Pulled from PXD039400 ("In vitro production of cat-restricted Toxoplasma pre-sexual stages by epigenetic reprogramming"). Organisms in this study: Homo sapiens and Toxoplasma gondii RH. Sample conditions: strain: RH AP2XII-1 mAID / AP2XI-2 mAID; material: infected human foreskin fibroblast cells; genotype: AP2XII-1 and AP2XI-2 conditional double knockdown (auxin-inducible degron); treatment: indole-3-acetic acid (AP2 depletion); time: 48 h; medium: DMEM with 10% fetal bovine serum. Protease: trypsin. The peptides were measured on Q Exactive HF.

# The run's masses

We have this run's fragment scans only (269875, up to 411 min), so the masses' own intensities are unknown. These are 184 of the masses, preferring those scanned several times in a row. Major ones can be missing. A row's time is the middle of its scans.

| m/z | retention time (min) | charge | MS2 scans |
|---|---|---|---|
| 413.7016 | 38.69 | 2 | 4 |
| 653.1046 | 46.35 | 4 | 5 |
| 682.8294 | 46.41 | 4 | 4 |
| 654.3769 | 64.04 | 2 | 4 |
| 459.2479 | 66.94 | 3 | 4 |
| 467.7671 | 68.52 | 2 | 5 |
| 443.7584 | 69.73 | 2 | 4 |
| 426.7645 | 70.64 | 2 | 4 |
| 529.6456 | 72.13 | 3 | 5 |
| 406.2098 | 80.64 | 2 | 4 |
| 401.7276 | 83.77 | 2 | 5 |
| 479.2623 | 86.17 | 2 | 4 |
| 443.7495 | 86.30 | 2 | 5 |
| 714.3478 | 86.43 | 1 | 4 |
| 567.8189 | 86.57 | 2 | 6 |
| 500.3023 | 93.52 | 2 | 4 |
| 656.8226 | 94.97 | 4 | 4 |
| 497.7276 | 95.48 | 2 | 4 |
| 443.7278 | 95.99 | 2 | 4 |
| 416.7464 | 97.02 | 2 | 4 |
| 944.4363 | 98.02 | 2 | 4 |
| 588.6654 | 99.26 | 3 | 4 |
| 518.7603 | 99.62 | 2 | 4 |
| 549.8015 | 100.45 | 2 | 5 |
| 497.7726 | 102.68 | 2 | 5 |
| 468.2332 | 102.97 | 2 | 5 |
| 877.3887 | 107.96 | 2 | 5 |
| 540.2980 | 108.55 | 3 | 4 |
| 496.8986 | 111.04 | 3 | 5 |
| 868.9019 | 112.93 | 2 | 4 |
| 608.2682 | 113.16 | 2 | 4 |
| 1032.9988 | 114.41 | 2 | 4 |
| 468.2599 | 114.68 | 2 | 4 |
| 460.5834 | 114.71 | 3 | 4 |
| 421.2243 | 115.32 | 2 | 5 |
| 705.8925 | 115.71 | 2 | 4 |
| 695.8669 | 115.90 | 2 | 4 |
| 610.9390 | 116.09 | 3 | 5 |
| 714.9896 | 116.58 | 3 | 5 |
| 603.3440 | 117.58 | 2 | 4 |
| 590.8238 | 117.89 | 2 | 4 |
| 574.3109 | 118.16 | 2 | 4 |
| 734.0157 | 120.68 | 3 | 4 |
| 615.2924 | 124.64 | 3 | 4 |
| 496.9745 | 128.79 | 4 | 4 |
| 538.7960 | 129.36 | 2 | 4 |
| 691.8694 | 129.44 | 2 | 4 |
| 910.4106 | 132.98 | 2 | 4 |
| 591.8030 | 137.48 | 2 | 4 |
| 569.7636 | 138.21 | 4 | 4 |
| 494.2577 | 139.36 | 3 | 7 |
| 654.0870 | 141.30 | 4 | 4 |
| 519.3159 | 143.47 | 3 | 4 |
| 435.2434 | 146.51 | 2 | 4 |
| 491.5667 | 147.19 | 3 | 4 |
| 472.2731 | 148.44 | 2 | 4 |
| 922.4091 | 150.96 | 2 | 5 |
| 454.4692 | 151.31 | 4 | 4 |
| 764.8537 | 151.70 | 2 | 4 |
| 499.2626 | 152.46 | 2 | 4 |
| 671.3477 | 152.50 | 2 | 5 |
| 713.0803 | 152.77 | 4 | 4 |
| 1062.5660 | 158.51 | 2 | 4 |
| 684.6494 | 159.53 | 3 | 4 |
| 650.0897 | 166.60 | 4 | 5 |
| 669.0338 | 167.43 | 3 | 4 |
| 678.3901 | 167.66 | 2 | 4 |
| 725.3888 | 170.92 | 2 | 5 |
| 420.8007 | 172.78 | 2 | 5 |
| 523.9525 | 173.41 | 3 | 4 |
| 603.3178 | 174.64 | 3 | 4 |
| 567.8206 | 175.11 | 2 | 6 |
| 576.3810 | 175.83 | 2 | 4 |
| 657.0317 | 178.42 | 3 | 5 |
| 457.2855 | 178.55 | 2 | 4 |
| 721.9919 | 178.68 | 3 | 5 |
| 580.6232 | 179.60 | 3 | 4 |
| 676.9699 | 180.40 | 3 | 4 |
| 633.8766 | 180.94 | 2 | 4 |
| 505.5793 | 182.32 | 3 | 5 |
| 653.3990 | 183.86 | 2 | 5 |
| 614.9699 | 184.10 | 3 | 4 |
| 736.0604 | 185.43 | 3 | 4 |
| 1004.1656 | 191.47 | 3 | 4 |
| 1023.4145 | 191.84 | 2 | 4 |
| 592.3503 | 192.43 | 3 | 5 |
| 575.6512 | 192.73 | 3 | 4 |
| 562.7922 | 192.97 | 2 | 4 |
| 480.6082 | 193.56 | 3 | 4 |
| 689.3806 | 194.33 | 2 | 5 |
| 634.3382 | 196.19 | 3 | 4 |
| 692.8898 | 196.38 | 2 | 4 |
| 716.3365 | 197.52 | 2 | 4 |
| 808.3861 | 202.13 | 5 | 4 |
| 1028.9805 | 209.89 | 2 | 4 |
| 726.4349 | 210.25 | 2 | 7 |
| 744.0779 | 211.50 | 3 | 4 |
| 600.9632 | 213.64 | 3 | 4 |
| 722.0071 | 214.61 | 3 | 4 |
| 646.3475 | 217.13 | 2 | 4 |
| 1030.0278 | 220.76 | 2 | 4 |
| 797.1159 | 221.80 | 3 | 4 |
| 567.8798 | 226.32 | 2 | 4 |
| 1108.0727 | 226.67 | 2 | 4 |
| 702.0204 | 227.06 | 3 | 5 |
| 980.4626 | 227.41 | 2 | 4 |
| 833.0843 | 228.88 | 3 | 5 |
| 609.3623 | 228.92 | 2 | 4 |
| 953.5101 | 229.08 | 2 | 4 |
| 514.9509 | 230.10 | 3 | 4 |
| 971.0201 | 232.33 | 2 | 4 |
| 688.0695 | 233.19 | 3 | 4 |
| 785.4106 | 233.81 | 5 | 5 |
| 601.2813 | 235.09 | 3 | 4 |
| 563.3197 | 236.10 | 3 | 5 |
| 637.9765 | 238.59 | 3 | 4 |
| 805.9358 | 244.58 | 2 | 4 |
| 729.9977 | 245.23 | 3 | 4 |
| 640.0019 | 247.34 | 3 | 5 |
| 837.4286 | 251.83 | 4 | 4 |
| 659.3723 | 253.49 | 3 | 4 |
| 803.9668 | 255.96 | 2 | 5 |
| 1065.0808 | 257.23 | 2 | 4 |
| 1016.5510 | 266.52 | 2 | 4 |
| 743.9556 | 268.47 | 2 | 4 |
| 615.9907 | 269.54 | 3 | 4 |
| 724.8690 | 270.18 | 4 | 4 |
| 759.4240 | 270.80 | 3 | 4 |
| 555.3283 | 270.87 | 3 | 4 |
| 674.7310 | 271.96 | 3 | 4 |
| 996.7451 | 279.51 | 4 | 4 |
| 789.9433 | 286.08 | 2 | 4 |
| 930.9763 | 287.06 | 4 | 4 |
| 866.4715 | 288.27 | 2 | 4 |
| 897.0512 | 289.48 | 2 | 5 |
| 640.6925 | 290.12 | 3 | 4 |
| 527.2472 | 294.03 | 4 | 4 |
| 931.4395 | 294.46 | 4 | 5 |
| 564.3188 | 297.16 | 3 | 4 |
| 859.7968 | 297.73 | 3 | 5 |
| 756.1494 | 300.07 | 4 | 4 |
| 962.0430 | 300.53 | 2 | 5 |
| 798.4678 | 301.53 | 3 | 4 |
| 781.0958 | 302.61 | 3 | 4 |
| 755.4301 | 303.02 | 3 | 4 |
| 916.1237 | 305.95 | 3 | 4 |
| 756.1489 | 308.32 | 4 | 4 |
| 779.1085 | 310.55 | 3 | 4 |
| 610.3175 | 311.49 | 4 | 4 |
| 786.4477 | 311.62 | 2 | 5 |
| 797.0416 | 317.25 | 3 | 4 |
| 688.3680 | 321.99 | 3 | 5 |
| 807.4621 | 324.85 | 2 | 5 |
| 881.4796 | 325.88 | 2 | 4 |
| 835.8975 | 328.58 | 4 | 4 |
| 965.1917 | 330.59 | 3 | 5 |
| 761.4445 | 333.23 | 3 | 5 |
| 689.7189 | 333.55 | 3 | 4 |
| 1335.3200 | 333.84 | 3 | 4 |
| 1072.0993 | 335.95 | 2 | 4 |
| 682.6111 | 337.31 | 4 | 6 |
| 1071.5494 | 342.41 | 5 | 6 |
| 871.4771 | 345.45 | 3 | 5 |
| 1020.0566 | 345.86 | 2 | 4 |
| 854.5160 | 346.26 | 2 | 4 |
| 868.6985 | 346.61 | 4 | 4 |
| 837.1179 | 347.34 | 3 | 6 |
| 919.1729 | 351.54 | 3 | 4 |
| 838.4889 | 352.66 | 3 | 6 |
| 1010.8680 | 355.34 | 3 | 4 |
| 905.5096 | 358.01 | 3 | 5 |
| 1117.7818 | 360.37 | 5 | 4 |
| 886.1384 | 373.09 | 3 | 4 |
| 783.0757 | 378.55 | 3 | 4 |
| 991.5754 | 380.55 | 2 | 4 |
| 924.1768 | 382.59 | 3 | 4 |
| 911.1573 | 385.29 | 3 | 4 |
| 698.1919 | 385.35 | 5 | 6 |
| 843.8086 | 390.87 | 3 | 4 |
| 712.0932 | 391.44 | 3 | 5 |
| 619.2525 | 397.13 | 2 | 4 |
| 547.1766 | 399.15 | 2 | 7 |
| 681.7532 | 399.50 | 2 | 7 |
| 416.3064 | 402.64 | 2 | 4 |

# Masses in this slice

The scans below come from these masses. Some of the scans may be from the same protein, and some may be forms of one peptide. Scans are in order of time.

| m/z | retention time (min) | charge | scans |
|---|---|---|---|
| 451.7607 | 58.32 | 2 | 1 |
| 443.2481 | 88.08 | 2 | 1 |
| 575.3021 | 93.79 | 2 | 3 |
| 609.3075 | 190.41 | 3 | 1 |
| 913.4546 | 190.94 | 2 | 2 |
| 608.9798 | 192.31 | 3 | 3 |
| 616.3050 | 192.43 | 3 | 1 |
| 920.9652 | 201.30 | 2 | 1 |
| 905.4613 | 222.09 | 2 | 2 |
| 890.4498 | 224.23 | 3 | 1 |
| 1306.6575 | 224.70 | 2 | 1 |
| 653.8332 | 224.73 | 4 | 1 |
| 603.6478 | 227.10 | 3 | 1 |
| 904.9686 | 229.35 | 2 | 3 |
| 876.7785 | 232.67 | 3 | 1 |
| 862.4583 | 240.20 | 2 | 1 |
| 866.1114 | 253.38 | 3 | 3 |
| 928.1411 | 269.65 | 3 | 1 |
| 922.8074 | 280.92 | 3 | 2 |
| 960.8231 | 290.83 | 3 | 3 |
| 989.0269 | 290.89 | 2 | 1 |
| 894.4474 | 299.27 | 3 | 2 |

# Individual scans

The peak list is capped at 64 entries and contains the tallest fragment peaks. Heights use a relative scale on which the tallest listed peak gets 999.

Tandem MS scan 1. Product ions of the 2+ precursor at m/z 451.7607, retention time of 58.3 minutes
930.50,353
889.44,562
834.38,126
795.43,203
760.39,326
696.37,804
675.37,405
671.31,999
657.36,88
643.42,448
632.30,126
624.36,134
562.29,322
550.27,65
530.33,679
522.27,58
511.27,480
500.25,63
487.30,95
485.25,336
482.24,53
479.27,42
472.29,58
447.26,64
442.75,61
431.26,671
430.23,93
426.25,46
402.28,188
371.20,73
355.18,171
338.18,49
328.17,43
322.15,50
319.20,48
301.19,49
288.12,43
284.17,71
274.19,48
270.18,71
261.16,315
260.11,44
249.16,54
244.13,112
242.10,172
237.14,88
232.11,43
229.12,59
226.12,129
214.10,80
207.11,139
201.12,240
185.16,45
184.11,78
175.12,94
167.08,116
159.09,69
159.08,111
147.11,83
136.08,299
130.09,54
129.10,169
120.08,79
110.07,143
Best candidate: QMIVGINK
Estimated probability: 0.99
Protein: Elongation factor 1-alpha (BN1205_013060, A0A0F7US18, Toxoplasma gondii)
Fragment annotation:
| m/z | ion |
|---|---|
| 129.10 | y_1-H2O+ |
| 130.09 | y_1-NH3+ |
| 147.11 | y_1+ |
| 232.11 | a_2+ |
| 242.10 | b_2-H2O+ |
| 244.13 | y_2-NH3+ |
| 260.11 | b_2+ |
| 261.16 | y_2+ |
| 270.18 | internal-IVG |
| 355.18 | b_3-H2O+ |
| 431.26 | y_4+ |
| 442.75 | p-H2O++ |
| 511.27 | b_5-H2O+ |
| 530.33 | y_5+ |
| 624.36 | b_6-H2O+ |
| 643.42 | y_6+ |

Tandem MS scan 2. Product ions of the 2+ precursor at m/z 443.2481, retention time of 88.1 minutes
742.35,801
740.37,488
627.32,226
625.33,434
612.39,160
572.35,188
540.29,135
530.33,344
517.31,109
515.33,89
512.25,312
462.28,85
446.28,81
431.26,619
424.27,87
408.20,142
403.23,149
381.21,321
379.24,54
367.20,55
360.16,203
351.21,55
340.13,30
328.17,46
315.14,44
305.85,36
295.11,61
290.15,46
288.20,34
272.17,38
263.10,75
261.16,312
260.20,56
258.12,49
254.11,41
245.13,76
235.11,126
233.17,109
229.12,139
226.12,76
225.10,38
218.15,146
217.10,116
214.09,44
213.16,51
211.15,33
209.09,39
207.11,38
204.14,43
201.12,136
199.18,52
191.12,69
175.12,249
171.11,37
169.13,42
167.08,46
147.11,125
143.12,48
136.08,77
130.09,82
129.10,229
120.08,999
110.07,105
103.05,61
Relative to scan 1, the neutral mass is about 17.03 Da lighter. The peaks in common include scan 1's y_1+, y_2+, y_4+ and y_5+.
Best candidate: (pyro)-QMIVGINK
Estimated probability: 0.98
Protein: Elongation factor 1-alpha (BN1205_013060, A0A0F7US18, Toxoplasma gondii)
Fragment annotation:
| m/z | ion |
|---|---|
| 129.10 | y_1-H2O+ |
| 130.09 | y_1-NH3+ |
| 147.11 | y_1+ |
| 261.16 | y_2+ |
| 328.17 | a_3+ |
| 431.26 | y_4+ |
| 512.25 | b_5+ |
| 530.33 | y_5+ |
Probably co-isolated: DKDGDSFFIDSHIDR (4+, m/z 442.46): y_1+ 175.12, y_2+ 290.15, y_3+ 403.23, y_4+ 540.29, y_5+ 627.32, y_6+ 742.35

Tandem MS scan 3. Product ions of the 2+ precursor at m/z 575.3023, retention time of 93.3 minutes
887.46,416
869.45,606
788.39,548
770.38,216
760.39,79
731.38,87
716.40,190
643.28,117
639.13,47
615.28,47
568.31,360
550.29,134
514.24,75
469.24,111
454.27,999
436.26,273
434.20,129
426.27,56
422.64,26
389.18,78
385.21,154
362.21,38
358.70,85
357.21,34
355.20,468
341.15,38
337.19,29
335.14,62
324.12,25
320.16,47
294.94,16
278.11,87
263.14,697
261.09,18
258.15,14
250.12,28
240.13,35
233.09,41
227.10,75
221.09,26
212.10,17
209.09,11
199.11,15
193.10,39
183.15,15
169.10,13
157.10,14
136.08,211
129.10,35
Best candidate: VGYNPEKVPF
Estimated probability: 0.95
Protein: Elongation factor 1-alpha (BN1205_013060, A0A0F7US18, Toxoplasma gondii)
Fragment annotation:
| m/z | ion |
|---|---|
| 129.10 | a_2+ |
| 136.08 | imm Y |
| 157.10 | b_2+ |
| 193.10 | internal-GY-CO |
| 199.11 | internal-PE-CO |
| 209.09 | internal-PE-H2O |
| 212.10 | internal-NP |
| 221.09 | internal-GY |
| 227.10 | internal-PE |
| 240.13 | internal-EK-H2O |
| 250.12 | internal-YN-CO |
| 258.15 | internal-EK |
| 263.14 | y_2+ |
| 278.11 | internal-YN |
| 320.16 | b_3+ |
| 335.14 | internal-GYN |
| 337.19 | internal-PEK-H2O |
| 341.15 | internal-NPE |
| 355.20 | internal-PEK |
| 357.21 | internal-EKV |
| 358.70 | y_6++ |
| 362.21 | y_3+ |
| 434.20 | b_4+ |
| 454.27 | internal-PEKV |
| 469.24 | internal-NPEK |
| 514.24 | b_5-NH3+ |
| 643.28 | b_6-NH3+ |
| 716.40 | y_6+ |
| 770.38 | b_7-H2O+ |
| 788.39 | b_7+ |
| 869.45 | b_8-H2O+ |
| 887.46 | b_8+ |

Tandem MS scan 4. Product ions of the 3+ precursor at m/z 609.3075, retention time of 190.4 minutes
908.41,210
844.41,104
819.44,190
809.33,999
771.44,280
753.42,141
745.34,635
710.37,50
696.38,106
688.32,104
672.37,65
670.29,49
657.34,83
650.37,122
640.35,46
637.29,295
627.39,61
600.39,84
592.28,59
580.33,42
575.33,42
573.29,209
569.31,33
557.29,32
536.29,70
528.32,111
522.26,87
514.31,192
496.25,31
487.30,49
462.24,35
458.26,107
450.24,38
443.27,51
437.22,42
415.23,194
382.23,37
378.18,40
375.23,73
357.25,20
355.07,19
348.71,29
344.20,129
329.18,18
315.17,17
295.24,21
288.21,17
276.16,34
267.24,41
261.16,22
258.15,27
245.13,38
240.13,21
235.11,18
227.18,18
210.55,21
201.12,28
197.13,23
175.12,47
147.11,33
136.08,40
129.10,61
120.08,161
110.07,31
Best candidate: VPFVAISGFVGDN(deam)M(ox)VEK
Estimated probability: 0.99
Protein: Elongation factor 1-alpha (BN1205_013060, A0A0F7US18, Toxoplasma gondii)
Fragment annotation:
| m/z | ion |
|---|---|
| 120.08 | imm F |
| 129.10 | y_1-H2O+ |
| 147.11 | y_1+ |
| 197.13 | b_2+ |
| 201.12 | internal-IS |
| 245.13 | internal-PF |
| 258.15 | y_2-H2O+ |
| 276.16 | y_2+ |
| 329.18 | internal-AISG |
| 344.20 | b_3+ |
| 375.23 | y_3+ |
| 415.23 | internal-PFVA |
| 443.27 | b_4+ |
| 458.26 | y_4-CH4SO+ |
| 514.31 | b_5+ |
| 522.26 | y_4+ |
| 573.29 | y_5-CH4SO+ |
| 627.39 | b_6+ |
| 637.29 | y_5+ |
| 745.34 | y_7-CH4SO+ |
| 753.42 | b_8-H2O+ |
| 771.44 | b_8+ |
| 809.33 | y_7+ |
| 844.41 | y_8-CH4SO+ |
| 908.41 | y_8+ |

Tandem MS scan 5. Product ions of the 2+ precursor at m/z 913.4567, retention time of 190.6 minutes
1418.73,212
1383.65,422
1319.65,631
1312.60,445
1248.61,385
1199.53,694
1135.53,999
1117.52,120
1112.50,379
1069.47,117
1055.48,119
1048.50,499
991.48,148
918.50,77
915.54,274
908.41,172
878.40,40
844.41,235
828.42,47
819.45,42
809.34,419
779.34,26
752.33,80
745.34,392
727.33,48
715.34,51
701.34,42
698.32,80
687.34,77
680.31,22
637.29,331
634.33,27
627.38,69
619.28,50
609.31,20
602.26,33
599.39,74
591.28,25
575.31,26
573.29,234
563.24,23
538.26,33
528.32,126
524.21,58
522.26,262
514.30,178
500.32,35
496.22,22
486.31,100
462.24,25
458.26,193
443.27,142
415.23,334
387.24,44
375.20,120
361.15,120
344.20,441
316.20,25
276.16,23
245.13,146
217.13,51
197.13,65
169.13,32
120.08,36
The same neutral mass as scan 4, in a different charge state and at about the same time. Recurring here: that scan's b_4+, b_5+, b_6+, y_2+, y_4+, y_5+, y_7+ and y_8+.
Best candidate: VPFVAISGFVGDN(deam)M(ox)VEK
Estimated probability: 0.99
Protein: Elongation factor 1-alpha (BN1205_013060, A0A0F7US18, Toxoplasma gondii)
Fragment annotation:
| m/z | ion |
|---|---|
| 120.08 | imm F |
| 169.13 | a_2+ |
| 197.13 | b_2+ |
| 217.13 | internal-PF-CO |
| 245.13 | internal-PF |
| 276.16 | y_2+ |
| 316.20 | a_3+ |
| 344.20 | b_3+ |
| 443.27 | b_4+ |
| 458.26 | y_4-CH4SO+ |
| 486.31 | a_5+ |
| 514.30 | b_5+ |
| 522.26 | y_4+ |
| 528.32 | internal-PFVAI |
| 573.29 | y_5-CH4SO+ |
| 599.39 | a_6+ |
| 619.28 | y_5-H2O+ |
| 627.38 | b_6+ |
| 637.29 | y_5+ |
| 745.34 | y_7-CH4SO+ |
| 809.34 | y_7+ |
| 844.41 | y_8-CH4SO+ |
| 908.41 | y_8+ |
| 991.48 | y_9-CH4SO+ |
| 1048.50 | y_10-CH4SO+ |
| 1055.48 | y_9+ |
| 1112.50 | y_10+ |
| 1135.53 | y_11-CH4SO+ |
| 1199.53 | y_11+ |
| 1248.61 | y_12-CH4SO+ |
| 1312.60 | y_12+ |
| 1319.65 | y_13-CH4SO+ |
| 1383.65 | y_13+ |
| 1418.73 | y_14-CH4SO+ |

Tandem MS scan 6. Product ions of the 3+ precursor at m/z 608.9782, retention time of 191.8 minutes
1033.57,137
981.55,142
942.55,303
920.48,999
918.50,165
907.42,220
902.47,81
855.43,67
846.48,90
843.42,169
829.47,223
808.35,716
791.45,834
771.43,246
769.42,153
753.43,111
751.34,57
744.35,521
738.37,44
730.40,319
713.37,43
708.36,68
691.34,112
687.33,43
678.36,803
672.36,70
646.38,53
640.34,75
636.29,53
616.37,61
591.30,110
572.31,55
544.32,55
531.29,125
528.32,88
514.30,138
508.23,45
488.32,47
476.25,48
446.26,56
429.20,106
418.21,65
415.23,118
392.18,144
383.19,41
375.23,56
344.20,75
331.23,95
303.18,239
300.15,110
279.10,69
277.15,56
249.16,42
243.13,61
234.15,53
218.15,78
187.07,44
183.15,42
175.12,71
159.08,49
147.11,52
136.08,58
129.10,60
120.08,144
Relative to scan 5, the neutral mass is about 0.99 Da lighter. Shared peaks include that scan's b_3+ and b_5+. Shifted by that mass: that scan's y_5+ to 636.29, y_7+ to 808.35, y_8+ to 907.42.
Best candidate: VPFVAISGFVGDNM(ox)VEK
Estimated probability: 0.99
Protein: Elongation factor 1-alpha (BN1205_013060, A0A0F7US18, Toxoplasma gondii)
Fragment annotation:
| m/z | ion |
|---|---|
| 120.08 | imm F |
| 129.10 | y_1-H2O+ |
| 147.11 | y_1+ |
| 344.20 | b_3+ |
| 375.23 | y_3+ |
| 415.23 | internal-PFVA |
| 514.30 | b_5+ |
| 528.32 | internal-PFVAI |
| 572.31 | y_5-CH4SO+ |
| 636.29 | y_5+ |
| 744.35 | y_7-CH4SO+ |
| 753.43 | b_8-H2O+ |
| 771.43 | b_8+ |
| 808.35 | y_7+ |
| 843.42 | y_8-CH4SO+ |
| 907.42 | y_8+ |
| 918.50 | b_9+ |

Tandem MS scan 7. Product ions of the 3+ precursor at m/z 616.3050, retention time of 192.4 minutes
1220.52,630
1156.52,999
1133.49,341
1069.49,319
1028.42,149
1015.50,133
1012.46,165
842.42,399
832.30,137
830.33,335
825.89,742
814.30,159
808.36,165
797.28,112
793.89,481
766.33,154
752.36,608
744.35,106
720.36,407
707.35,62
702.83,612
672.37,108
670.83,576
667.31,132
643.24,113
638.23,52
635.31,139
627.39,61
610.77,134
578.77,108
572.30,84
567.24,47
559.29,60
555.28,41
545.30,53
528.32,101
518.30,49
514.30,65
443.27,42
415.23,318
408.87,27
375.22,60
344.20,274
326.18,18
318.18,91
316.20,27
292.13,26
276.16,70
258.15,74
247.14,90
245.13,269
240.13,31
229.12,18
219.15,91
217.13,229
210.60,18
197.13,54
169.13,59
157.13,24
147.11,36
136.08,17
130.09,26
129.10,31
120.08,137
Relative to scan 6, this peptide measures about 21.98 Da heavier. Shared peaks include that scan's b_3+, b_5+, y_1+ and y_3+. Moved by the same mass: scan 6's y_7+ to 830.33.
Best candidate: VPFVAISGFVGDNM(ox)VEK, carrying a sodium ion in place of a proton (+21.982 Da) at an undetermined site
Estimated probability: 0.90
Protein: Elongation factor 1-alpha (BN1205_013060, A0A0F7US18, Toxoplasma gondii)
Fragment annotation:
| m/z | ion |
|---|---|
| 120.08 | imm F |
| 129.10 | y_1-H2O+ |
| 130.09 | y_1-NH3+ |
| 147.11 | y_1+ |
| 169.13 | a_2+ |
| 197.13 | b_2+ |
| 217.13 | internal-PF-CO |
| 219.15 | internal-FV-CO |
| 229.12 | internal-VE |
| 245.13 | internal-PF |
| 247.14 | internal-FV |
| 258.15 | y_2-H2O+ |
| 276.16 | y_2+ |
| 292.13 | internal-SGF |
| 316.20 | a_3+ |
| 318.18 | internal-FVA |
| 326.18 | b_3-H2O+ |
| 344.20 | b_3+ |
| 375.22 | y_3+ |
| 415.23 | internal-PFVA |
| 443.27 | b_4+ |
| 514.30 | b_5+ |
| 528.32 | internal-PFVAI |
| 567.24 | y_10++ |
| 572.30 | y_5-CH4SO+ |
| 578.77 | y_11-CH4SO++ |
| 610.77 | y_11++ |
| 627.39 | b_6+ |
| 635.31 | y_12-CH4SO++ |
| 667.31 | y_12++ |
| 670.83 | y_13-CH4SO++ |
| 702.83 | y_13++ |
| 720.36 | y_14-CH4SO++ |
| 752.36 | y_14++ |
| 766.33 | y_7-CH4SO+ |
| 793.89 | y_15-CH4SO++ |
| 825.89 | y_15++ |
| 830.33 | y_7+ |
| 1069.49 | y_10-CH4SO+ |
| 1133.49 | y_10+ |
| 1156.52 | y_11-CH4SO+ |
| 1220.52 | y_11+ |

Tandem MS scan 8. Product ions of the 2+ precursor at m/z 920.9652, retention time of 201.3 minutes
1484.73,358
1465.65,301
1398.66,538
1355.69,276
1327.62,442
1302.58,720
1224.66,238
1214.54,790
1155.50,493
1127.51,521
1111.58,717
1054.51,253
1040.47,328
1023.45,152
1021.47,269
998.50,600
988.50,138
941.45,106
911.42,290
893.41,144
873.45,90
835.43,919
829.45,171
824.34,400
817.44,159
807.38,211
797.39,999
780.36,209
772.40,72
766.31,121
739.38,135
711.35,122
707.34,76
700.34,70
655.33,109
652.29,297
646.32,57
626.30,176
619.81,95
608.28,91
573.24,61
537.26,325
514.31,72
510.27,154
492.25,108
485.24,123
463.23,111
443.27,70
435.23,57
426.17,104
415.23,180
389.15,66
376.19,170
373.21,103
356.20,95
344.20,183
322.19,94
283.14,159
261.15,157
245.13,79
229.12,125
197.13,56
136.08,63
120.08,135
Relative to scan 6, the neutral mass is about 16.00 Da heavier. The peaks in common include scan 6's b_3+ and b_5+. Shifted by that mass: scan 6's y_5+ to 652.29, y_7+ to 824.34.
Best candidate: VPFVAISGFVGDNM(diox)VEK
Estimated probability: 0.90
Protein: Elongation factor 1-alpha (BN1205_013060, A0A0F7US18, Toxoplasma gondii)
Fragment annotation:
| m/z | ion |
|---|---|
| 120.08 | imm F |
| 197.13 | b_2+ |
| 344.20 | b_3+ |
| 415.23 | internal-PFVA |
| 443.27 | b_4+ |
| 514.31 | b_5+ |
| 652.29 | y_5+ |
| 824.34 | y_7+ |
| 1127.51 | y_10+ |
| 1214.54 | y_11+ |
| 1327.62 | y_12+ |
| 1398.66 | y_13+ |

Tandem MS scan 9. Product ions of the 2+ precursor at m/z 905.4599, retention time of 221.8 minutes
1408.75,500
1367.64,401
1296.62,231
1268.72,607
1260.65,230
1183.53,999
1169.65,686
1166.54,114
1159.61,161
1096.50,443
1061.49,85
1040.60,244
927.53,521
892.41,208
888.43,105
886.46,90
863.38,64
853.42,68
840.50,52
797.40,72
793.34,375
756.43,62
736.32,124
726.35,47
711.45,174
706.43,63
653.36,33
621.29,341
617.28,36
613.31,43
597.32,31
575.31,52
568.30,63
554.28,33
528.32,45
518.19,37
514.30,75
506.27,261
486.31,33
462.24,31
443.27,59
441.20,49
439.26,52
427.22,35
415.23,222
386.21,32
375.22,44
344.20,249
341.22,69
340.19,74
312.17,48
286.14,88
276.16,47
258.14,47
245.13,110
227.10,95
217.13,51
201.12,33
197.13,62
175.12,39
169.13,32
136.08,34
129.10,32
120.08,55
Against scan 5, the neutral mass is about 15.99 Da lighter. Recurring here: scan 5's b_2+, b_3+, b_4+, b_5+ and y_2+. Moved by the same mass: scan 5's y_4+ to 506.27, y_5+ to 621.29, y_7+ to 793.34, y_8+ to 892.41, y_10+ to 1096.50.
Best candidate: VPFVAISGFVGDN(deam)MVEK
Estimated probability: 0.99
Protein: Elongation factor 1-alpha (BN1205_013060, A0A0F7US18, Toxoplasma gondii)
Fragment annotation:
| m/z | ion |
|---|---|
| 120.08 | imm F |
| 129.10 | y_1-H2O+ |
| 169.13 | a_2+ |
| 197.13 | b_2+ |
| 201.12 | internal-IS |
| 217.13 | internal-PF-CO |
| 245.13 | internal-PF |
| 258.14 | y_2-H2O+ |
| 276.16 | y_2+ |
| 344.20 | b_3+ |
| 375.22 | y_3+ |
| 443.27 | b_4+ |
| 506.27 | y_4+ |
| 514.30 | b_5+ |
| 621.29 | y_5+ |
| 736.32 | y_6+ |
| 793.34 | y_7+ |
| 892.41 | y_8+ |
| 1096.50 | y_10+ |
| 1183.53 | y_11+ |
| 1296.62 | y_12+ |
| 1367.64 | y_13+ |

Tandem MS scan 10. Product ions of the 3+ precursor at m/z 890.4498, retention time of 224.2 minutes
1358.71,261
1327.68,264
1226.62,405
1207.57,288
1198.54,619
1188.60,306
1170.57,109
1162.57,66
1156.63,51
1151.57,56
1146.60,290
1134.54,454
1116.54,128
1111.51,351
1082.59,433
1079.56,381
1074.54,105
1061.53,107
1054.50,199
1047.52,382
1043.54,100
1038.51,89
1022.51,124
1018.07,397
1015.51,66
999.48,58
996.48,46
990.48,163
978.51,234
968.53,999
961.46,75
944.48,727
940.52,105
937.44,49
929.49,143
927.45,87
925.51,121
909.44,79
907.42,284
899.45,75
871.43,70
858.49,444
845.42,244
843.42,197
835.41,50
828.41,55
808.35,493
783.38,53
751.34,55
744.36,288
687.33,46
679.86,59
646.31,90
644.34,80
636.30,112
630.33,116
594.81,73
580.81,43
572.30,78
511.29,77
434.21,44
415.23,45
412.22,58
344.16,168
Compared with scan 6, this peptide measures about 844.41 Da heavier. Shared peaks include scan 6's y_5+, y_7+ and y_8+. Shifted by that mass: that scan's b_3+ to 1188.60 (b_10+ here), b_5+ to 1358.71 (b_12+ here).
Best candidate: VGYNPEK(cam)VPFVAISGFVGDNM(ox)VEK
Estimated probability: 0.70
Protein: Elongation factor 1-alpha (BN1205_013060, A0A0F7US18, Toxoplasma gondii), if the peptide is right
Fragment annotation:
| m/z | ion |
|---|---|
| 412.22 | internal-PEK(cam) |
| 415.23 | internal-PFVA |
| 434.21 | b_4+ |
| 511.29 | internal-PEK(cam)V |
| 572.30 | y_5-CH4SO+ |
| 594.81 | b_10++ |
| 636.30 | y_5+ |
| 644.34 | b_11++ |
| 679.86 | b_12++ |
| 687.33 | y_6-CH4SO+ |
| 744.36 | y_7-CH4SO+ |
| 751.34 | y_6+ |
| 808.35 | y_7+ |
| 843.42 | y_8-CH4SO+ |
| 845.42 | b_7+ |
| 907.42 | y_8+ |
| 927.45 | b_8-NH3+ |
| 944.48 | b_8+ |
| 1047.52 | y_10-CH4SO+ |
| 1054.50 | y_9+ |
| 1061.53 | y_19-NH3++ |
| 1074.54 | b_20++ |
| 1111.51 | y_10+ |
| 1134.54 | y_11-CH4SO+ |
| 1188.60 | b_10+ |
| 1198.54 | y_11+ |
| 1358.71 | b_12+ |

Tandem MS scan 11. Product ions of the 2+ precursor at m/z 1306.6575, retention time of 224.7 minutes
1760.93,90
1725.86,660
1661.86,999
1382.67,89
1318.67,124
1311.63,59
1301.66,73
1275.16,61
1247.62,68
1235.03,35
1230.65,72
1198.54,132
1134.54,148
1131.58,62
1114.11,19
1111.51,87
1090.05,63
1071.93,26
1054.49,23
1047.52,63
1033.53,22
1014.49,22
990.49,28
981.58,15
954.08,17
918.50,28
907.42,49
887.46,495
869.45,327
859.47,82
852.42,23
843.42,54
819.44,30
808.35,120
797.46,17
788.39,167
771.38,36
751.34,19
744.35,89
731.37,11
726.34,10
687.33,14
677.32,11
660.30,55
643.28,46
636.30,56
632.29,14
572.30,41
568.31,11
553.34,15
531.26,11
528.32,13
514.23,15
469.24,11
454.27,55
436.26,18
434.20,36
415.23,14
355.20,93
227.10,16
Against scan 6, the neutral mass is about 787.39 Da heavier. The peaks in common include scan 6's y_5+, y_7+ and y_8+. Moved by the same mass: that scan's b_3+ to 1131.58 (b_10+ here).
Best candidate: VGYNPEKVPFVAISGFVGDNM(ox)VEK
Estimated probability: 0.99
Protein: Elongation factor 1-alpha (BN1205_013060, A0A0F7US18, Toxoplasma gondii)
Fragment annotation:
| m/z | ion |
|---|---|
| 227.10 | internal-PE |
| 355.20 | internal-PEK |
| 434.20 | b_4+ |
| 454.27 | internal-PEKV |
| 469.24 | internal-NPEK |
| 514.23 | b_5-NH3+ |
| 528.32 | internal-PFVAI |
| 531.26 | b_5+ |
| 572.30 | y_5-CH4SO+ |
| 636.30 | y_5+ |
| 643.28 | b_6-NH3+ |
| 660.30 | b_6+ |
| 687.33 | y_6-CH4SO+ |
| 744.35 | y_7-CH4SO+ |
| 788.39 | b_7+ |
| 808.35 | y_7+ |
| 843.42 | y_8-CH4SO+ |
| 859.47 | a_8+ |
| 869.45 | b_8-H2O+ |
| 887.46 | b_8+ |
| 907.42 | y_8+ |
| 990.49 | y_9-CH4SO+ |
| 1047.52 | y_10-CH4SO+ |
| 1054.49 | y_9+ |
| 1090.05 | y_20++ |
| 1111.51 | y_10+ |
| 1131.58 | b_10+ |
| 1134.54 | y_11-CH4SO+ |
| 1198.54 | y_11+ |
| 1230.65 | b_11+ |
| 1311.63 | y_12+ |
| 1318.67 | y_13-CH4SO+ |
| 1382.67 | y_13+ |
| 1661.86 | y_16-CH4SO+ |
| 1725.86 | y_16+ |
| 1760.93 | y_17-CH4SO+ |

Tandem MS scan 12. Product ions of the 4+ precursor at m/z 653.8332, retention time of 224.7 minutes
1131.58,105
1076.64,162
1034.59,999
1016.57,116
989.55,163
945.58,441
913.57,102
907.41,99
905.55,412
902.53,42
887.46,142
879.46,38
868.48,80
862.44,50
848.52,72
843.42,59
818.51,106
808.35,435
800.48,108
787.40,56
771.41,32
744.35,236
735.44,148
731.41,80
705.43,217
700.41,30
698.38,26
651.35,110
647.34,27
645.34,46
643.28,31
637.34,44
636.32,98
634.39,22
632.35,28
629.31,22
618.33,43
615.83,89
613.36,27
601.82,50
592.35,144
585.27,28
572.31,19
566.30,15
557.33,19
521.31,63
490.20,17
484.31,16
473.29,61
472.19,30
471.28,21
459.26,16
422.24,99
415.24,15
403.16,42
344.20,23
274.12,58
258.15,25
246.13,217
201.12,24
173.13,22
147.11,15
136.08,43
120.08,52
The same neutral mass as scan 11, in a different charge state and at about the same time. The peaks in common include that scan's b_8+, b_10+, y_7+ and y_8+.
Best candidate: VGYNPEKVPFVAISGFVGDNM(ox)VEK
Estimated probability: 0.90
Protein: Elongation factor 1-alpha (BN1205_013060, A0A0F7US18, Toxoplasma gondii)
Fragment annotation:
| m/z | ion |
|---|---|
| 120.08 | imm F |
| 136.08 | imm Y |
| 147.11 | y_1+ |
| 258.15 | y_2-H2O+ |
| 566.30 | b_10++ |
| 572.31 | y_5-CH4SO+ |
| 615.83 | b_11++ |
| 643.28 | b_6-NH3+ |
| 651.35 | b_12++ |
| 744.35 | y_7-CH4SO+ |
| 771.41 | b_15-NH3++ |
| 808.35 | y_7+ |
| 843.42 | y_8-CH4SO+ |
| 887.46 | b_8+ |
| 907.41 | y_8+ |
| 1131.58 | b_10+ |
Probably co-isolated: C(cam)IESLIAVFQK (2+, m/z 654.36): b_2+ 274.12, b_3+ 403.16, y_3+ 422.24, b_4+ 490.20, y_4+ 521.31, y_5+ 592.35, y_6+ 705.43, b_7+ 787.40, y_7+ 818.51, y_8+ 905.55, y_9+ 1034.59

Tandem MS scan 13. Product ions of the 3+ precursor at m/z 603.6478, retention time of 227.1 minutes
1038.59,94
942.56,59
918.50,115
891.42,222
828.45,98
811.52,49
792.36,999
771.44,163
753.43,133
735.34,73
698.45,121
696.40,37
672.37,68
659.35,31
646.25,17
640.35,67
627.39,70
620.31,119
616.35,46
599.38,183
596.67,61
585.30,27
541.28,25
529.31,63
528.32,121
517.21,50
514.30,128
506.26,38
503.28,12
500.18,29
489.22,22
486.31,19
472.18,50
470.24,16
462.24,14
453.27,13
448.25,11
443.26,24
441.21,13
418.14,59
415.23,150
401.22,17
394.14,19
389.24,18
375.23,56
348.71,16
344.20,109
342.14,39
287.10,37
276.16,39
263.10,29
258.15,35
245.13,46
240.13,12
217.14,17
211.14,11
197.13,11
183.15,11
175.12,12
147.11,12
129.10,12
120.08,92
Relative to scan 9, the neutral mass is about 0.98 Da lighter. The peaks in common include scan 9's b_2+, b_3+, b_4+, b_5+, y_2+, y_3+ and y_4+. Moved by the same mass: that scan's y_5+ to 620.31, y_6+ to 735.34, y_7+ to 792.36, y_8+ to 891.42.
Best candidate: VPFVAISGFVGDNMVEK
Estimated probability: 0.99
Protein: Elongation factor 1-alpha (BN1205_013060, A0A0F7US18, Toxoplasma gondii)
Fragment annotation:
| m/z | ion |
|---|---|
| 120.08 | imm F |
| 129.10 | y_1-H2O+ |
| 147.11 | y_1+ |
| 197.13 | b_2+ |
| 217.14 | internal-PF-CO |
| 245.13 | internal-PF |
| 258.15 | y_2-H2O+ |
| 276.16 | y_2+ |
| 287.10 | internal-GDN |
| 344.20 | b_3+ |
| 375.23 | y_3+ |
| 415.23 | internal-PFVA |
| 418.14 | internal-GDNM |
| 443.26 | b_4+ |
| 486.31 | a_5+ |
| 506.26 | y_4+ |
| 514.30 | b_5+ |
| 528.32 | internal-PFVAI |
| 620.31 | y_5+ |
| 627.39 | b_6+ |
| 696.40 | b_7-H2O+ |
| 735.34 | y_6+ |
| 753.43 | b_8-H2O+ |
| 771.44 | b_8+ |
| 792.36 | y_7+ |
| 891.42 | y_8+ |
| 918.50 | b_9+ |

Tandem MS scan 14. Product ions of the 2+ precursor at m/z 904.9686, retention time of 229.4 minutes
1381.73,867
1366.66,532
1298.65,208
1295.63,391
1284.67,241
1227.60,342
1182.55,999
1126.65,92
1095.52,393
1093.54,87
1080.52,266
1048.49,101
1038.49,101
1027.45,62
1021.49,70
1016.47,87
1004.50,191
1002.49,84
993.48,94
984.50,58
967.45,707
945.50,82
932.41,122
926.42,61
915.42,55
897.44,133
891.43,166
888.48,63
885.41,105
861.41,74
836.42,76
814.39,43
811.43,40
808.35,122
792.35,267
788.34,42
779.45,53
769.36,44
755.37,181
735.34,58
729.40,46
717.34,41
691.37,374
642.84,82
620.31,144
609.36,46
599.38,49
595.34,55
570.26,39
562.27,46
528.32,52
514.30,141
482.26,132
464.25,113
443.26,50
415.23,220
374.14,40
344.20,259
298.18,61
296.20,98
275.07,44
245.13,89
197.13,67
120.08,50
Same neutral mass as scan 13, at another charge, but 2 min later. Shared peaks include scan 13's b_2+, b_3+, b_4+, b_5+, y_5+, y_6+, y_7+ and y_8+.
Best candidate: VPFVAISGFVGDNMVEK
Estimated probability: 0.99
Protein: Elongation factor 1-alpha (BN1205_013060, A0A0F7US18, Toxoplasma gondii)
Fragment annotation:
| m/z | ion |
|---|---|
| 120.08 | imm F |
| 197.13 | b_2+ |
| 344.20 | b_3+ |
| 443.26 | b_4+ |
| 514.30 | b_5+ |
| 528.32 | internal-PFVAI |
| 620.31 | y_5+ |
| 735.34 | y_6+ |
| 792.35 | y_7+ |
| 891.43 | y_8+ |
| 1038.49 | y_9+ |
| 1095.52 | y_10+ |
| 1182.55 | y_11+ |
| 1295.63 | y_12+ |
| 1366.66 | y_13+ |

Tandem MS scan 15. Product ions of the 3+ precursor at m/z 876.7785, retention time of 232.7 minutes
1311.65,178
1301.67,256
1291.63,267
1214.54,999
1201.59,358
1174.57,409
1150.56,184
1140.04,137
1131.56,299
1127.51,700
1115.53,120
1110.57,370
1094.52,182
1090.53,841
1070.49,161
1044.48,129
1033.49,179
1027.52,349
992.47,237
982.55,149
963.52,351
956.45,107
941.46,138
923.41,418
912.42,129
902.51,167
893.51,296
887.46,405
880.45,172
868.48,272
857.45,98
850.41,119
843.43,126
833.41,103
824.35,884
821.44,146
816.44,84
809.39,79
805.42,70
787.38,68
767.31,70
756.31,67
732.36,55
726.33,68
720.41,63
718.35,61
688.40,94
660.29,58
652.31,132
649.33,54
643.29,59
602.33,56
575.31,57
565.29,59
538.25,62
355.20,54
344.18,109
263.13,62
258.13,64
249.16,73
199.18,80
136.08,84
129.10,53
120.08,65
Against scan 8, this peptide measures about 787.40 Da heavier. Recurring here: scan 8's y_5+, y_7+, y_10+ and y_11+.
Best candidate: VGYNPEKVPFVAISGFVGDNM(diox)VEK
Estimated probability: 0.85
Protein: Elongation factor 1-alpha (BN1205_013060, A0A0F7US18, Toxoplasma gondii)
Fragment annotation:
| m/z | ion |
|---|---|
| 120.08 | imm F |
| 129.10 | a_2+ |
| 136.08 | imm Y |
| 355.20 | internal-PEK |
| 538.25 | y_4+ |
| 652.31 | y_5+ |
| 660.29 | b_6+ |
| 767.31 | y_6+ |
| 824.35 | y_7+ |
| 887.46 | b_8+ |
| 923.41 | y_8+ |
| 1070.49 | y_9+ |
| 1127.51 | y_10+ |
| 1131.56 | b_10+ |
| 1214.54 | y_11+ |
| 1301.67 | b_12+ |

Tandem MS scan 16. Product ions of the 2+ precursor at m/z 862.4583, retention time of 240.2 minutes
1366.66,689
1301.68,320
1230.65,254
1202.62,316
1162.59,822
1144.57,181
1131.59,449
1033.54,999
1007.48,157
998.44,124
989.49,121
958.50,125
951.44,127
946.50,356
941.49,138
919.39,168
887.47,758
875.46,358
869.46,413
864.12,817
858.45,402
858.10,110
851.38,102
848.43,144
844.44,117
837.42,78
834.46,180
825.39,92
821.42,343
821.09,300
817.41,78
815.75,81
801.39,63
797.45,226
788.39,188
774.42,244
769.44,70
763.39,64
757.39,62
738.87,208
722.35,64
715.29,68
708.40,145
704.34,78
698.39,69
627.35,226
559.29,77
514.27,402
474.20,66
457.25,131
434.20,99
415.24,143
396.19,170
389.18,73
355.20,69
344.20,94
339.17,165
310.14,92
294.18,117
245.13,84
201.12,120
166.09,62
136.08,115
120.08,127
Relative to scan 3, this peptide measures about 574.31 Da heavier. The peaks in common include scan 3's b_4+, b_7+ and b_8+.
Best candidate: VGYNPEKVPFVAISGF
Estimated probability: 0.99
Protein: Elongation factor 1-alpha (BN1205_013060, A0A0F7US18, Toxoplasma gondii)
Fragment annotation:
| m/z | ion |
|---|---|
| 120.08 | imm F |
| 136.08 | imm Y |
| 166.09 | y_1+ |
| 310.14 | y_3+ |
| 344.20 | internal-VPF |
| 355.20 | internal-PEK |
| 415.24 | internal-PFVA |
| 434.20 | b_4+ |
| 698.39 | internal-PEKVPF |
| 788.39 | b_7+ |
| 869.46 | b_8-H2O+ |
| 887.47 | b_8+ |
| 1131.59 | b_10+ |
| 1230.65 | b_11+ |
| 1301.68 | b_12+ |

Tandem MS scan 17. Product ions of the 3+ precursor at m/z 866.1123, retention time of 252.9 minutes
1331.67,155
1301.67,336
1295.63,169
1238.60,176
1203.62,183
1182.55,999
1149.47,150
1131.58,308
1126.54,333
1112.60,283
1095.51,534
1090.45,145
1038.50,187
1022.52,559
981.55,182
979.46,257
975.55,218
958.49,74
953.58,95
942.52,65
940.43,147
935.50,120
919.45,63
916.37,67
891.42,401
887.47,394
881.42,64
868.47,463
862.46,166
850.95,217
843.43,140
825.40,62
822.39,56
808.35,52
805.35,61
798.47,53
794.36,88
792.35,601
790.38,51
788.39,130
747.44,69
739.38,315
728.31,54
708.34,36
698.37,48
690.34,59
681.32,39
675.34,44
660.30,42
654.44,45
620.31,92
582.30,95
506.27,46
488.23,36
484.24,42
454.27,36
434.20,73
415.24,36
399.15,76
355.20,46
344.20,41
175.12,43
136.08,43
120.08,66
Relative to scan 11, this peptide measures about 15.99 Da lighter. Shared peaks include scan 11's b_4+, b_6+, b_7+, b_8+ and b_10+. Moved by the same mass: scan 11's y_5+ to 620.31, y_7+ to 792.35, y_8+ to 891.42, y_9+ to 1038.50, y_10+ to 1095.51.
Best candidate: VGYNPEKVPFVAISGFVGDNMVEK
Estimated probability: 0.99
Protein: Elongation factor 1-alpha (BN1205_013060, A0A0F7US18, Toxoplasma gondii)
Fragment annotation:
| m/z | ion |
|---|---|
| 120.08 | imm F |
| 136.08 | imm Y |
| 344.20 | internal-VPF |
| 355.20 | internal-PEK |
| 415.24 | internal-PFVA |
| 434.20 | b_4+ |
| 454.27 | internal-PEKV |
| 484.24 | b_9-NH3++ |
| 506.27 | y_4+ |
| 620.31 | y_5+ |
| 660.30 | b_6+ |
| 788.39 | b_7+ |
| 792.35 | y_7+ |
| 887.47 | b_8+ |
| 891.42 | y_8+ |
| 1038.50 | y_9+ |
| 1095.51 | y_10+ |
| 1131.58 | b_10+ |
| 1182.55 | y_11+ |
| 1295.63 | y_12+ |
| 1301.67 | b_12+ |

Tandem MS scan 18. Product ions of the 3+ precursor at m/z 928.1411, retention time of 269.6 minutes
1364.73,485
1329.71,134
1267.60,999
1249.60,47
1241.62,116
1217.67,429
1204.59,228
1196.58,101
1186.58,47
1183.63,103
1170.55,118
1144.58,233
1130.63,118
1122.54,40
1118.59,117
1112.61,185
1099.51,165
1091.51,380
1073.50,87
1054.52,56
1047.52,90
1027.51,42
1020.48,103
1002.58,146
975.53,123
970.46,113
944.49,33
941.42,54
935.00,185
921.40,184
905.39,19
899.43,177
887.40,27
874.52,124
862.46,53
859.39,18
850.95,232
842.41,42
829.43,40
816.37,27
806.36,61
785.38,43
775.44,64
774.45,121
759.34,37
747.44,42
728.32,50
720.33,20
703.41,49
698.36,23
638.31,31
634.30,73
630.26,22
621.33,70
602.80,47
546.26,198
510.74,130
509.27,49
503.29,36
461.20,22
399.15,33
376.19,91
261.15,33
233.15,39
Best candidate: M(ox)ITGTSQADVALLVVPAEAGGFEGAFSK
Estimated probability: 0.99
Protein: Elongation factor 1-alpha (BN1205_013060, A0A0F7US18, Toxoplasma gondii)
Fragment annotation:
| m/z | ion |
|---|---|
| 509.27 | y_5+ |
| 634.30 | y_13++ |
| 638.31 | y_6+ |
| 785.38 | y_7+ |
| 806.36 | b_8+ |
| 842.41 | y_8+ |
| 899.43 | y_9+ |
| 921.40 | b_9+ |
| 970.46 | y_10+ |
| 1020.48 | b_10+ |
| 1027.51 | b_11-CH4SO+ |
| 1073.50 | b_11-H2O+ |
| 1091.51 | b_11+ |
| 1099.51 | y_11+ |
| 1170.55 | y_12+ |
| 1186.58 | b_12-H2O+ |
| 1204.59 | b_12+ |
| 1249.60 | y_13-H2O+ |
| 1267.60 | y_13+ |

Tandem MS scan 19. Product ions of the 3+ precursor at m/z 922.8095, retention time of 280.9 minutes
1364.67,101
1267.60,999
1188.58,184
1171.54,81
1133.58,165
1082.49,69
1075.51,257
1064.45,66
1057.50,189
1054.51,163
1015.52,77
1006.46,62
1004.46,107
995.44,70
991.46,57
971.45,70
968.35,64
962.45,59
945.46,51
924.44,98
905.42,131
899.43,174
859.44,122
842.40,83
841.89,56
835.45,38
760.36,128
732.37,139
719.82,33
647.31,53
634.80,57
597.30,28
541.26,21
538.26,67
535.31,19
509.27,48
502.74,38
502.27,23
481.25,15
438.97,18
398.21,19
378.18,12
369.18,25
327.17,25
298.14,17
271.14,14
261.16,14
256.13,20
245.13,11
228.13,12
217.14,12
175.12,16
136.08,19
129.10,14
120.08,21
Relative to scan 18, the neutral mass is about 15.99 Da lighter. The peaks in common include scan 18's y_5+, y_8+, y_9+ and y_13+. Moved by the same mass: scan 18's b_9+ to 905.42, b_10+ to 1004.46, b_11+ to 1075.51, b_12+ to 1188.58.
Best candidate: MITGTSQADVALLVVPAEAGGFEGAFSK
Estimated probability: 0.90
Protein: Elongation factor 1-alpha (BN1205_013060, A0A0F7US18, Toxoplasma gondii)
Fragment annotation:
| m/z | ion |
|---|---|
| 120.08 | imm F |
| 129.10 | y_1-H2O+ |
| 217.14 | a_2+ |
| 245.13 | b_2+ |
| 298.14 | internal-PAE |
| 369.18 | internal-PAEA |
| 509.27 | y_5+ |
| 541.26 | y_11-H2O++ |
| 842.40 | y_8+ |
| 899.43 | y_9+ |
| 905.42 | b_9+ |
| 1004.46 | b_10+ |
| 1015.52 | y_21-H2O++ |
| 1057.50 | b_11-H2O+ |
| 1075.51 | b_11+ |
| 1082.49 | y_11-NH3+ |
| 1171.54 | b_12-NH3+ |
| 1188.58 | b_12+ |
| 1267.60 | y_13+ |

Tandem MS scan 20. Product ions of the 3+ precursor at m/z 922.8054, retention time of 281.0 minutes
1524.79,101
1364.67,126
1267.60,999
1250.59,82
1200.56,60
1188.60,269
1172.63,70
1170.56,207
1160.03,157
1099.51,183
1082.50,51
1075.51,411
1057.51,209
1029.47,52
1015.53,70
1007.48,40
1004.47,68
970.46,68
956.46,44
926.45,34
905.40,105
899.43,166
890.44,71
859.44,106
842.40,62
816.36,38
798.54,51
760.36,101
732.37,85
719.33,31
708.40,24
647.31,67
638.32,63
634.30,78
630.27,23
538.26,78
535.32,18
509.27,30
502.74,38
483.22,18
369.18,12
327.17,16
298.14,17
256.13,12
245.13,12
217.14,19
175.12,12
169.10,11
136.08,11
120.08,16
The same precursor as scan 19 and at about the same time. The peaks in common include that scan's b_9+, b_10+, b_11+, b_12+, y_5+, y_8+, y_9+ and y_13+.
Best candidate: MITGTSQADVALLVVPAEAGGFEGAFSK
Estimated probability: 0.99
Protein: Elongation factor 1-alpha (BN1205_013060, A0A0F7US18, Toxoplasma gondii)
Fragment annotation:
| m/z | ion |
|---|---|
| 120.08 | imm F |
| 169.10 | internal-PA |
| 217.14 | a_2+ |
| 245.13 | b_2+ |
| 298.14 | internal-PAE |
| 369.18 | internal-PAEA |
| 483.22 | internal-PAEAGG |
| 509.27 | y_5+ |
| 634.30 | y_13++ |
| 638.32 | y_6+ |
| 842.40 | y_8+ |
| 899.43 | y_9+ |
| 905.40 | b_9+ |
| 970.46 | y_10+ |
| 1004.47 | b_10+ |
| 1015.53 | y_21-H2O++ |
| 1075.51 | b_11+ |
| 1099.51 | y_11+ |
| 1188.60 | b_12+ |
| 1267.60 | y_13+ |

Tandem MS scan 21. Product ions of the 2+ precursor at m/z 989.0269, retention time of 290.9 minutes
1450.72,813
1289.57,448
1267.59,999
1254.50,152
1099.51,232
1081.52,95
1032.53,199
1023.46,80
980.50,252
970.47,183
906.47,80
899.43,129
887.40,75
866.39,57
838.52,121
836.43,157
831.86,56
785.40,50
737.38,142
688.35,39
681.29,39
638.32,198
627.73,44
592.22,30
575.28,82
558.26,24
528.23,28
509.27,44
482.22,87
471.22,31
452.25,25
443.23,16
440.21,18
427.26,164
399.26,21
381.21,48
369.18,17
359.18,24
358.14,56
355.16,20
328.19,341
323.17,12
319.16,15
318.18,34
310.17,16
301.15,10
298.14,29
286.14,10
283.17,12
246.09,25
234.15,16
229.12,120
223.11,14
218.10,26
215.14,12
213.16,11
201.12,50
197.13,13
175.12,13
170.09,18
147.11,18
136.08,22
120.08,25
Against scan 20, this peptide measures about 789.36 Da lighter. The peaks in common include that scan's y_5+, y_6+, y_9+, y_10+, y_11+ and y_13+.
Best candidate: DVALLVVPAEAGGFEGAFSK
Estimated probability: 0.99
Protein: Elongation factor 1-alpha (BN1205_013060, A0A0F7US18, Toxoplasma gondii)
Fragment annotation:
| m/z | ion |
|---|---|
| 120.08 | imm F |
| 147.11 | y_1+ |
| 234.15 | y_2+ |
| 286.14 | b_3+ |
| 298.14 | internal-PAE |
| 369.18 | internal-PAEA |
| 381.21 | y_3+ |
| 452.25 | y_4+ |
| 509.27 | y_5+ |
| 638.32 | y_6+ |
| 899.43 | y_9+ |
| 970.47 | y_10+ |
| 980.50 | p-NH3++ |
| 1099.51 | y_11+ |
| 1267.59 | y_13+ |

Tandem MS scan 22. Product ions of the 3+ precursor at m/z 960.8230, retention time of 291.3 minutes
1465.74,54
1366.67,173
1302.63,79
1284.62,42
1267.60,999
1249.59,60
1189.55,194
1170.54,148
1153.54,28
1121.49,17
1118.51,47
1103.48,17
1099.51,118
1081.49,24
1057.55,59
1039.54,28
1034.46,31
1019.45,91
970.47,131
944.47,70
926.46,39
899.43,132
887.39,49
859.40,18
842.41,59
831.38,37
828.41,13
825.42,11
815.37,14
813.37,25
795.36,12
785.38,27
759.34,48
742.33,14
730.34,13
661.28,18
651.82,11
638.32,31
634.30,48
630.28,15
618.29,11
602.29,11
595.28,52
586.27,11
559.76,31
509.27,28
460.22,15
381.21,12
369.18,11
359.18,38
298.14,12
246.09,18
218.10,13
Compared with scan 19, this peptide measures about 114.04 Da heavier. The peaks in common include scan 19's y_5+, y_8+, y_9+ and y_13+. Shifted by that mass: scan 19's b_2+ to 359.18 (b_3+ here), b_9+ to 1019.45 (b_10+ here), b_10+ to 1118.51 (b_11+ here), b_11+ to 1189.55 (b_12+ here), b_12+ to 1302.63 (b_13+ here).
Best candidate: NMITGTSQADVALLVVPAEAGGFEGAFSK
Estimated probability: 0.99
Protein: Elongation factor 1-alpha (BN1205_013060, A0A0F7US18, Toxoplasma gondii)
Fragment annotation:
| m/z | ion |
|---|---|
| 218.10 | a_2+ |
| 246.09 | b_2+ |
| 298.14 | internal-PAE |
| 359.18 | b_3+ |
| 369.18 | internal-PAEA |
| 381.21 | y_3+ |
| 460.22 | b_4+ |
| 509.27 | y_5+ |
| 618.29 | b_6+ |
| 634.30 | y_13++ |
| 638.32 | y_6+ |
| 785.38 | y_7+ |
| 815.37 | b_8-H2O+ |
| 842.41 | y_8+ |
| 887.39 | b_9-NH3+ |
| 899.43 | y_9+ |
| 970.47 | y_10+ |
| 1019.45 | b_10+ |
| 1081.49 | y_11-H2O+ |
| 1099.51 | y_11+ |
| 1118.51 | b_11+ |
| 1170.54 | y_12+ |
| 1189.55 | b_12+ |
| 1249.59 | y_13-H2O+ |
| 1267.60 | y_13+ |
| 1302.63 | b_13+ |
| 1366.67 | y_14+ |
| 1465.74 | y_15+ |

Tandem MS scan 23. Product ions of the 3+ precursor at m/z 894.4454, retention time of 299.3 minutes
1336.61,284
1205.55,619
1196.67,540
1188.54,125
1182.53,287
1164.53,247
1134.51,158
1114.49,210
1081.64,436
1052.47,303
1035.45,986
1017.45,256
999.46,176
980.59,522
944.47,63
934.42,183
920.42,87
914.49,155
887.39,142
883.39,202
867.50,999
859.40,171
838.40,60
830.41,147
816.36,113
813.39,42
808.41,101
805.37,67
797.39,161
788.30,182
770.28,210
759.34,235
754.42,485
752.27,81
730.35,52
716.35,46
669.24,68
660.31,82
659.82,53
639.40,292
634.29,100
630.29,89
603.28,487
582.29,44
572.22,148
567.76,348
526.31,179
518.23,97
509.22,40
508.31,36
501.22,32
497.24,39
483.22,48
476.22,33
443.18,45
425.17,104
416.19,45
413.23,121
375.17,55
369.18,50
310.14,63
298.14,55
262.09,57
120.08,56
Best candidate: NM(ox)ITGTSQADVALLVVPAEAGGFEGAF
Estimated probability: 0.90
Protein: Elongation factor 1-alpha (BN1205_013060, A0A0F7US18, Toxoplasma gondii)
Fragment annotation:
| m/z | ion |
|---|---|
| 120.08 | imm F |
| 262.09 | b_2+ |
| 298.14 | internal-PAE |
| 369.18 | internal-PAEA |
| 375.17 | b_3+ |
| 476.22 | b_4+ |
| 483.22 | internal-PAEAGG |
| 634.29 | b_6+ |
| 920.42 | b_9+ |
| 1035.45 | b_10+ |
| 1052.47 | y_11+ |
| 1134.51 | b_11+ |
| 1205.55 | b_12+ |

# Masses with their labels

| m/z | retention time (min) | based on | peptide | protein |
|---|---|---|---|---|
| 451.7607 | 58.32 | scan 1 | QMIVGINK | Elongation factor 1-alpha (A0A0F7US18) |
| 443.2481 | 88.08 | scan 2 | (pyro)-QMIVGINK | Elongation factor 1-alpha (A0A0F7US18) |
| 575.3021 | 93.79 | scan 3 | VGYNPEKVPF | Elongation factor 1-alpha (A0A0F7US18) |
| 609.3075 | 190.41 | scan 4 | VPFVAISGFVGDN(deam)M(ox)VEK | Elongation factor 1-alpha (A0A0F7US18) |
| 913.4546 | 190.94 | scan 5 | VPFVAISGFVGDN(deam)M(ox)VEK | Elongation factor 1-alpha (A0A0F7US18) |
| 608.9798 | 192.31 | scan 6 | VPFVAISGFVGDNM(ox)VEK | Elongation factor 1-alpha (A0A0F7US18) |
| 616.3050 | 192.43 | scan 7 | VPFVAISGFVGDNM(ox)VEK with a sodium ion in place of a proton (+21.982 Da); the site is not settled | Elongation factor 1-alpha (A0A0F7US18) |
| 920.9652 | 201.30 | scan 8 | VPFVAISGFVGDNM(diox)VEK | Elongation factor 1-alpha (A0A0F7US18) |
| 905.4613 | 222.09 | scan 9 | VPFVAISGFVGDN(deam)MVEK | Elongation factor 1-alpha (A0A0F7US18) |
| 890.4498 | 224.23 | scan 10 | VGYNPEK(cam)VPFVAISGFVGDNM(ox)VEK (uncertain) | Elongation factor 1-alpha (A0A0F7US18), if the peptide is right |
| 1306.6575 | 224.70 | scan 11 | VGYNPEKVPFVAISGFVGDNM(ox)VEK | Elongation factor 1-alpha (A0A0F7US18) |
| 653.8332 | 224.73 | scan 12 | VGYNPEKVPFVAISGFVGDNM(ox)VEK | Elongation factor 1-alpha (A0A0F7US18) |
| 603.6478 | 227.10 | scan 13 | VPFVAISGFVGDNMVEK | Elongation factor 1-alpha (A0A0F7US18) |
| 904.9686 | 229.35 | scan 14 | VPFVAISGFVGDNMVEK | Elongation factor 1-alpha (A0A0F7US18) |
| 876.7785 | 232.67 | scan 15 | VGYNPEKVPFVAISGFVGDNM(diox)VEK | Elongation factor 1-alpha (A0A0F7US18) |
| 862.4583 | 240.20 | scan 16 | VGYNPEKVPFVAISGF | Elongation factor 1-alpha (A0A0F7US18) |
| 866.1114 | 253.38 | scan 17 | VGYNPEKVPFVAISGFVGDNMVEK | Elongation factor 1-alpha (A0A0F7US18) |
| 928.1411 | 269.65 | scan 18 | M(ox)ITGTSQADVALLVVPAEAGGFEGAFSK | Elongation factor 1-alpha (A0A0F7US18) |
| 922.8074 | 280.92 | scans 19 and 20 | MITGTSQADVALLVVPAEAGGFEGAFSK | Elongation factor 1-alpha (A0A0F7US18) |
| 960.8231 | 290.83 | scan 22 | NMITGTSQADVALLVVPAEAGGFEGAFSK | Elongation factor 1-alpha (A0A0F7US18) |
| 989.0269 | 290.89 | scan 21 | DVALLVVPAEAGGFEGAFSK | Elongation factor 1-alpha (A0A0F7US18) |
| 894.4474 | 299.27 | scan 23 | NM(ox)ITGTSQADVALLVVPAEAGGFEGAF | Elongation factor 1-alpha (A0A0F7US18) |

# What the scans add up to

- Scans 1, 2, 3, 4, 5, 6, 7, 8, 9, 11, 12, 13, 14, 15, 16, 17, 18, 19, 20, 21, 22 and 23: 9 peptides of Elongation factor 1-alpha (BN1205_013060, A0A0F7US18, Toxoplasma gondii). These scans cover residues 101-129, 147-154 and 179-202 of its 448 residues. Scan 10 may belong here too.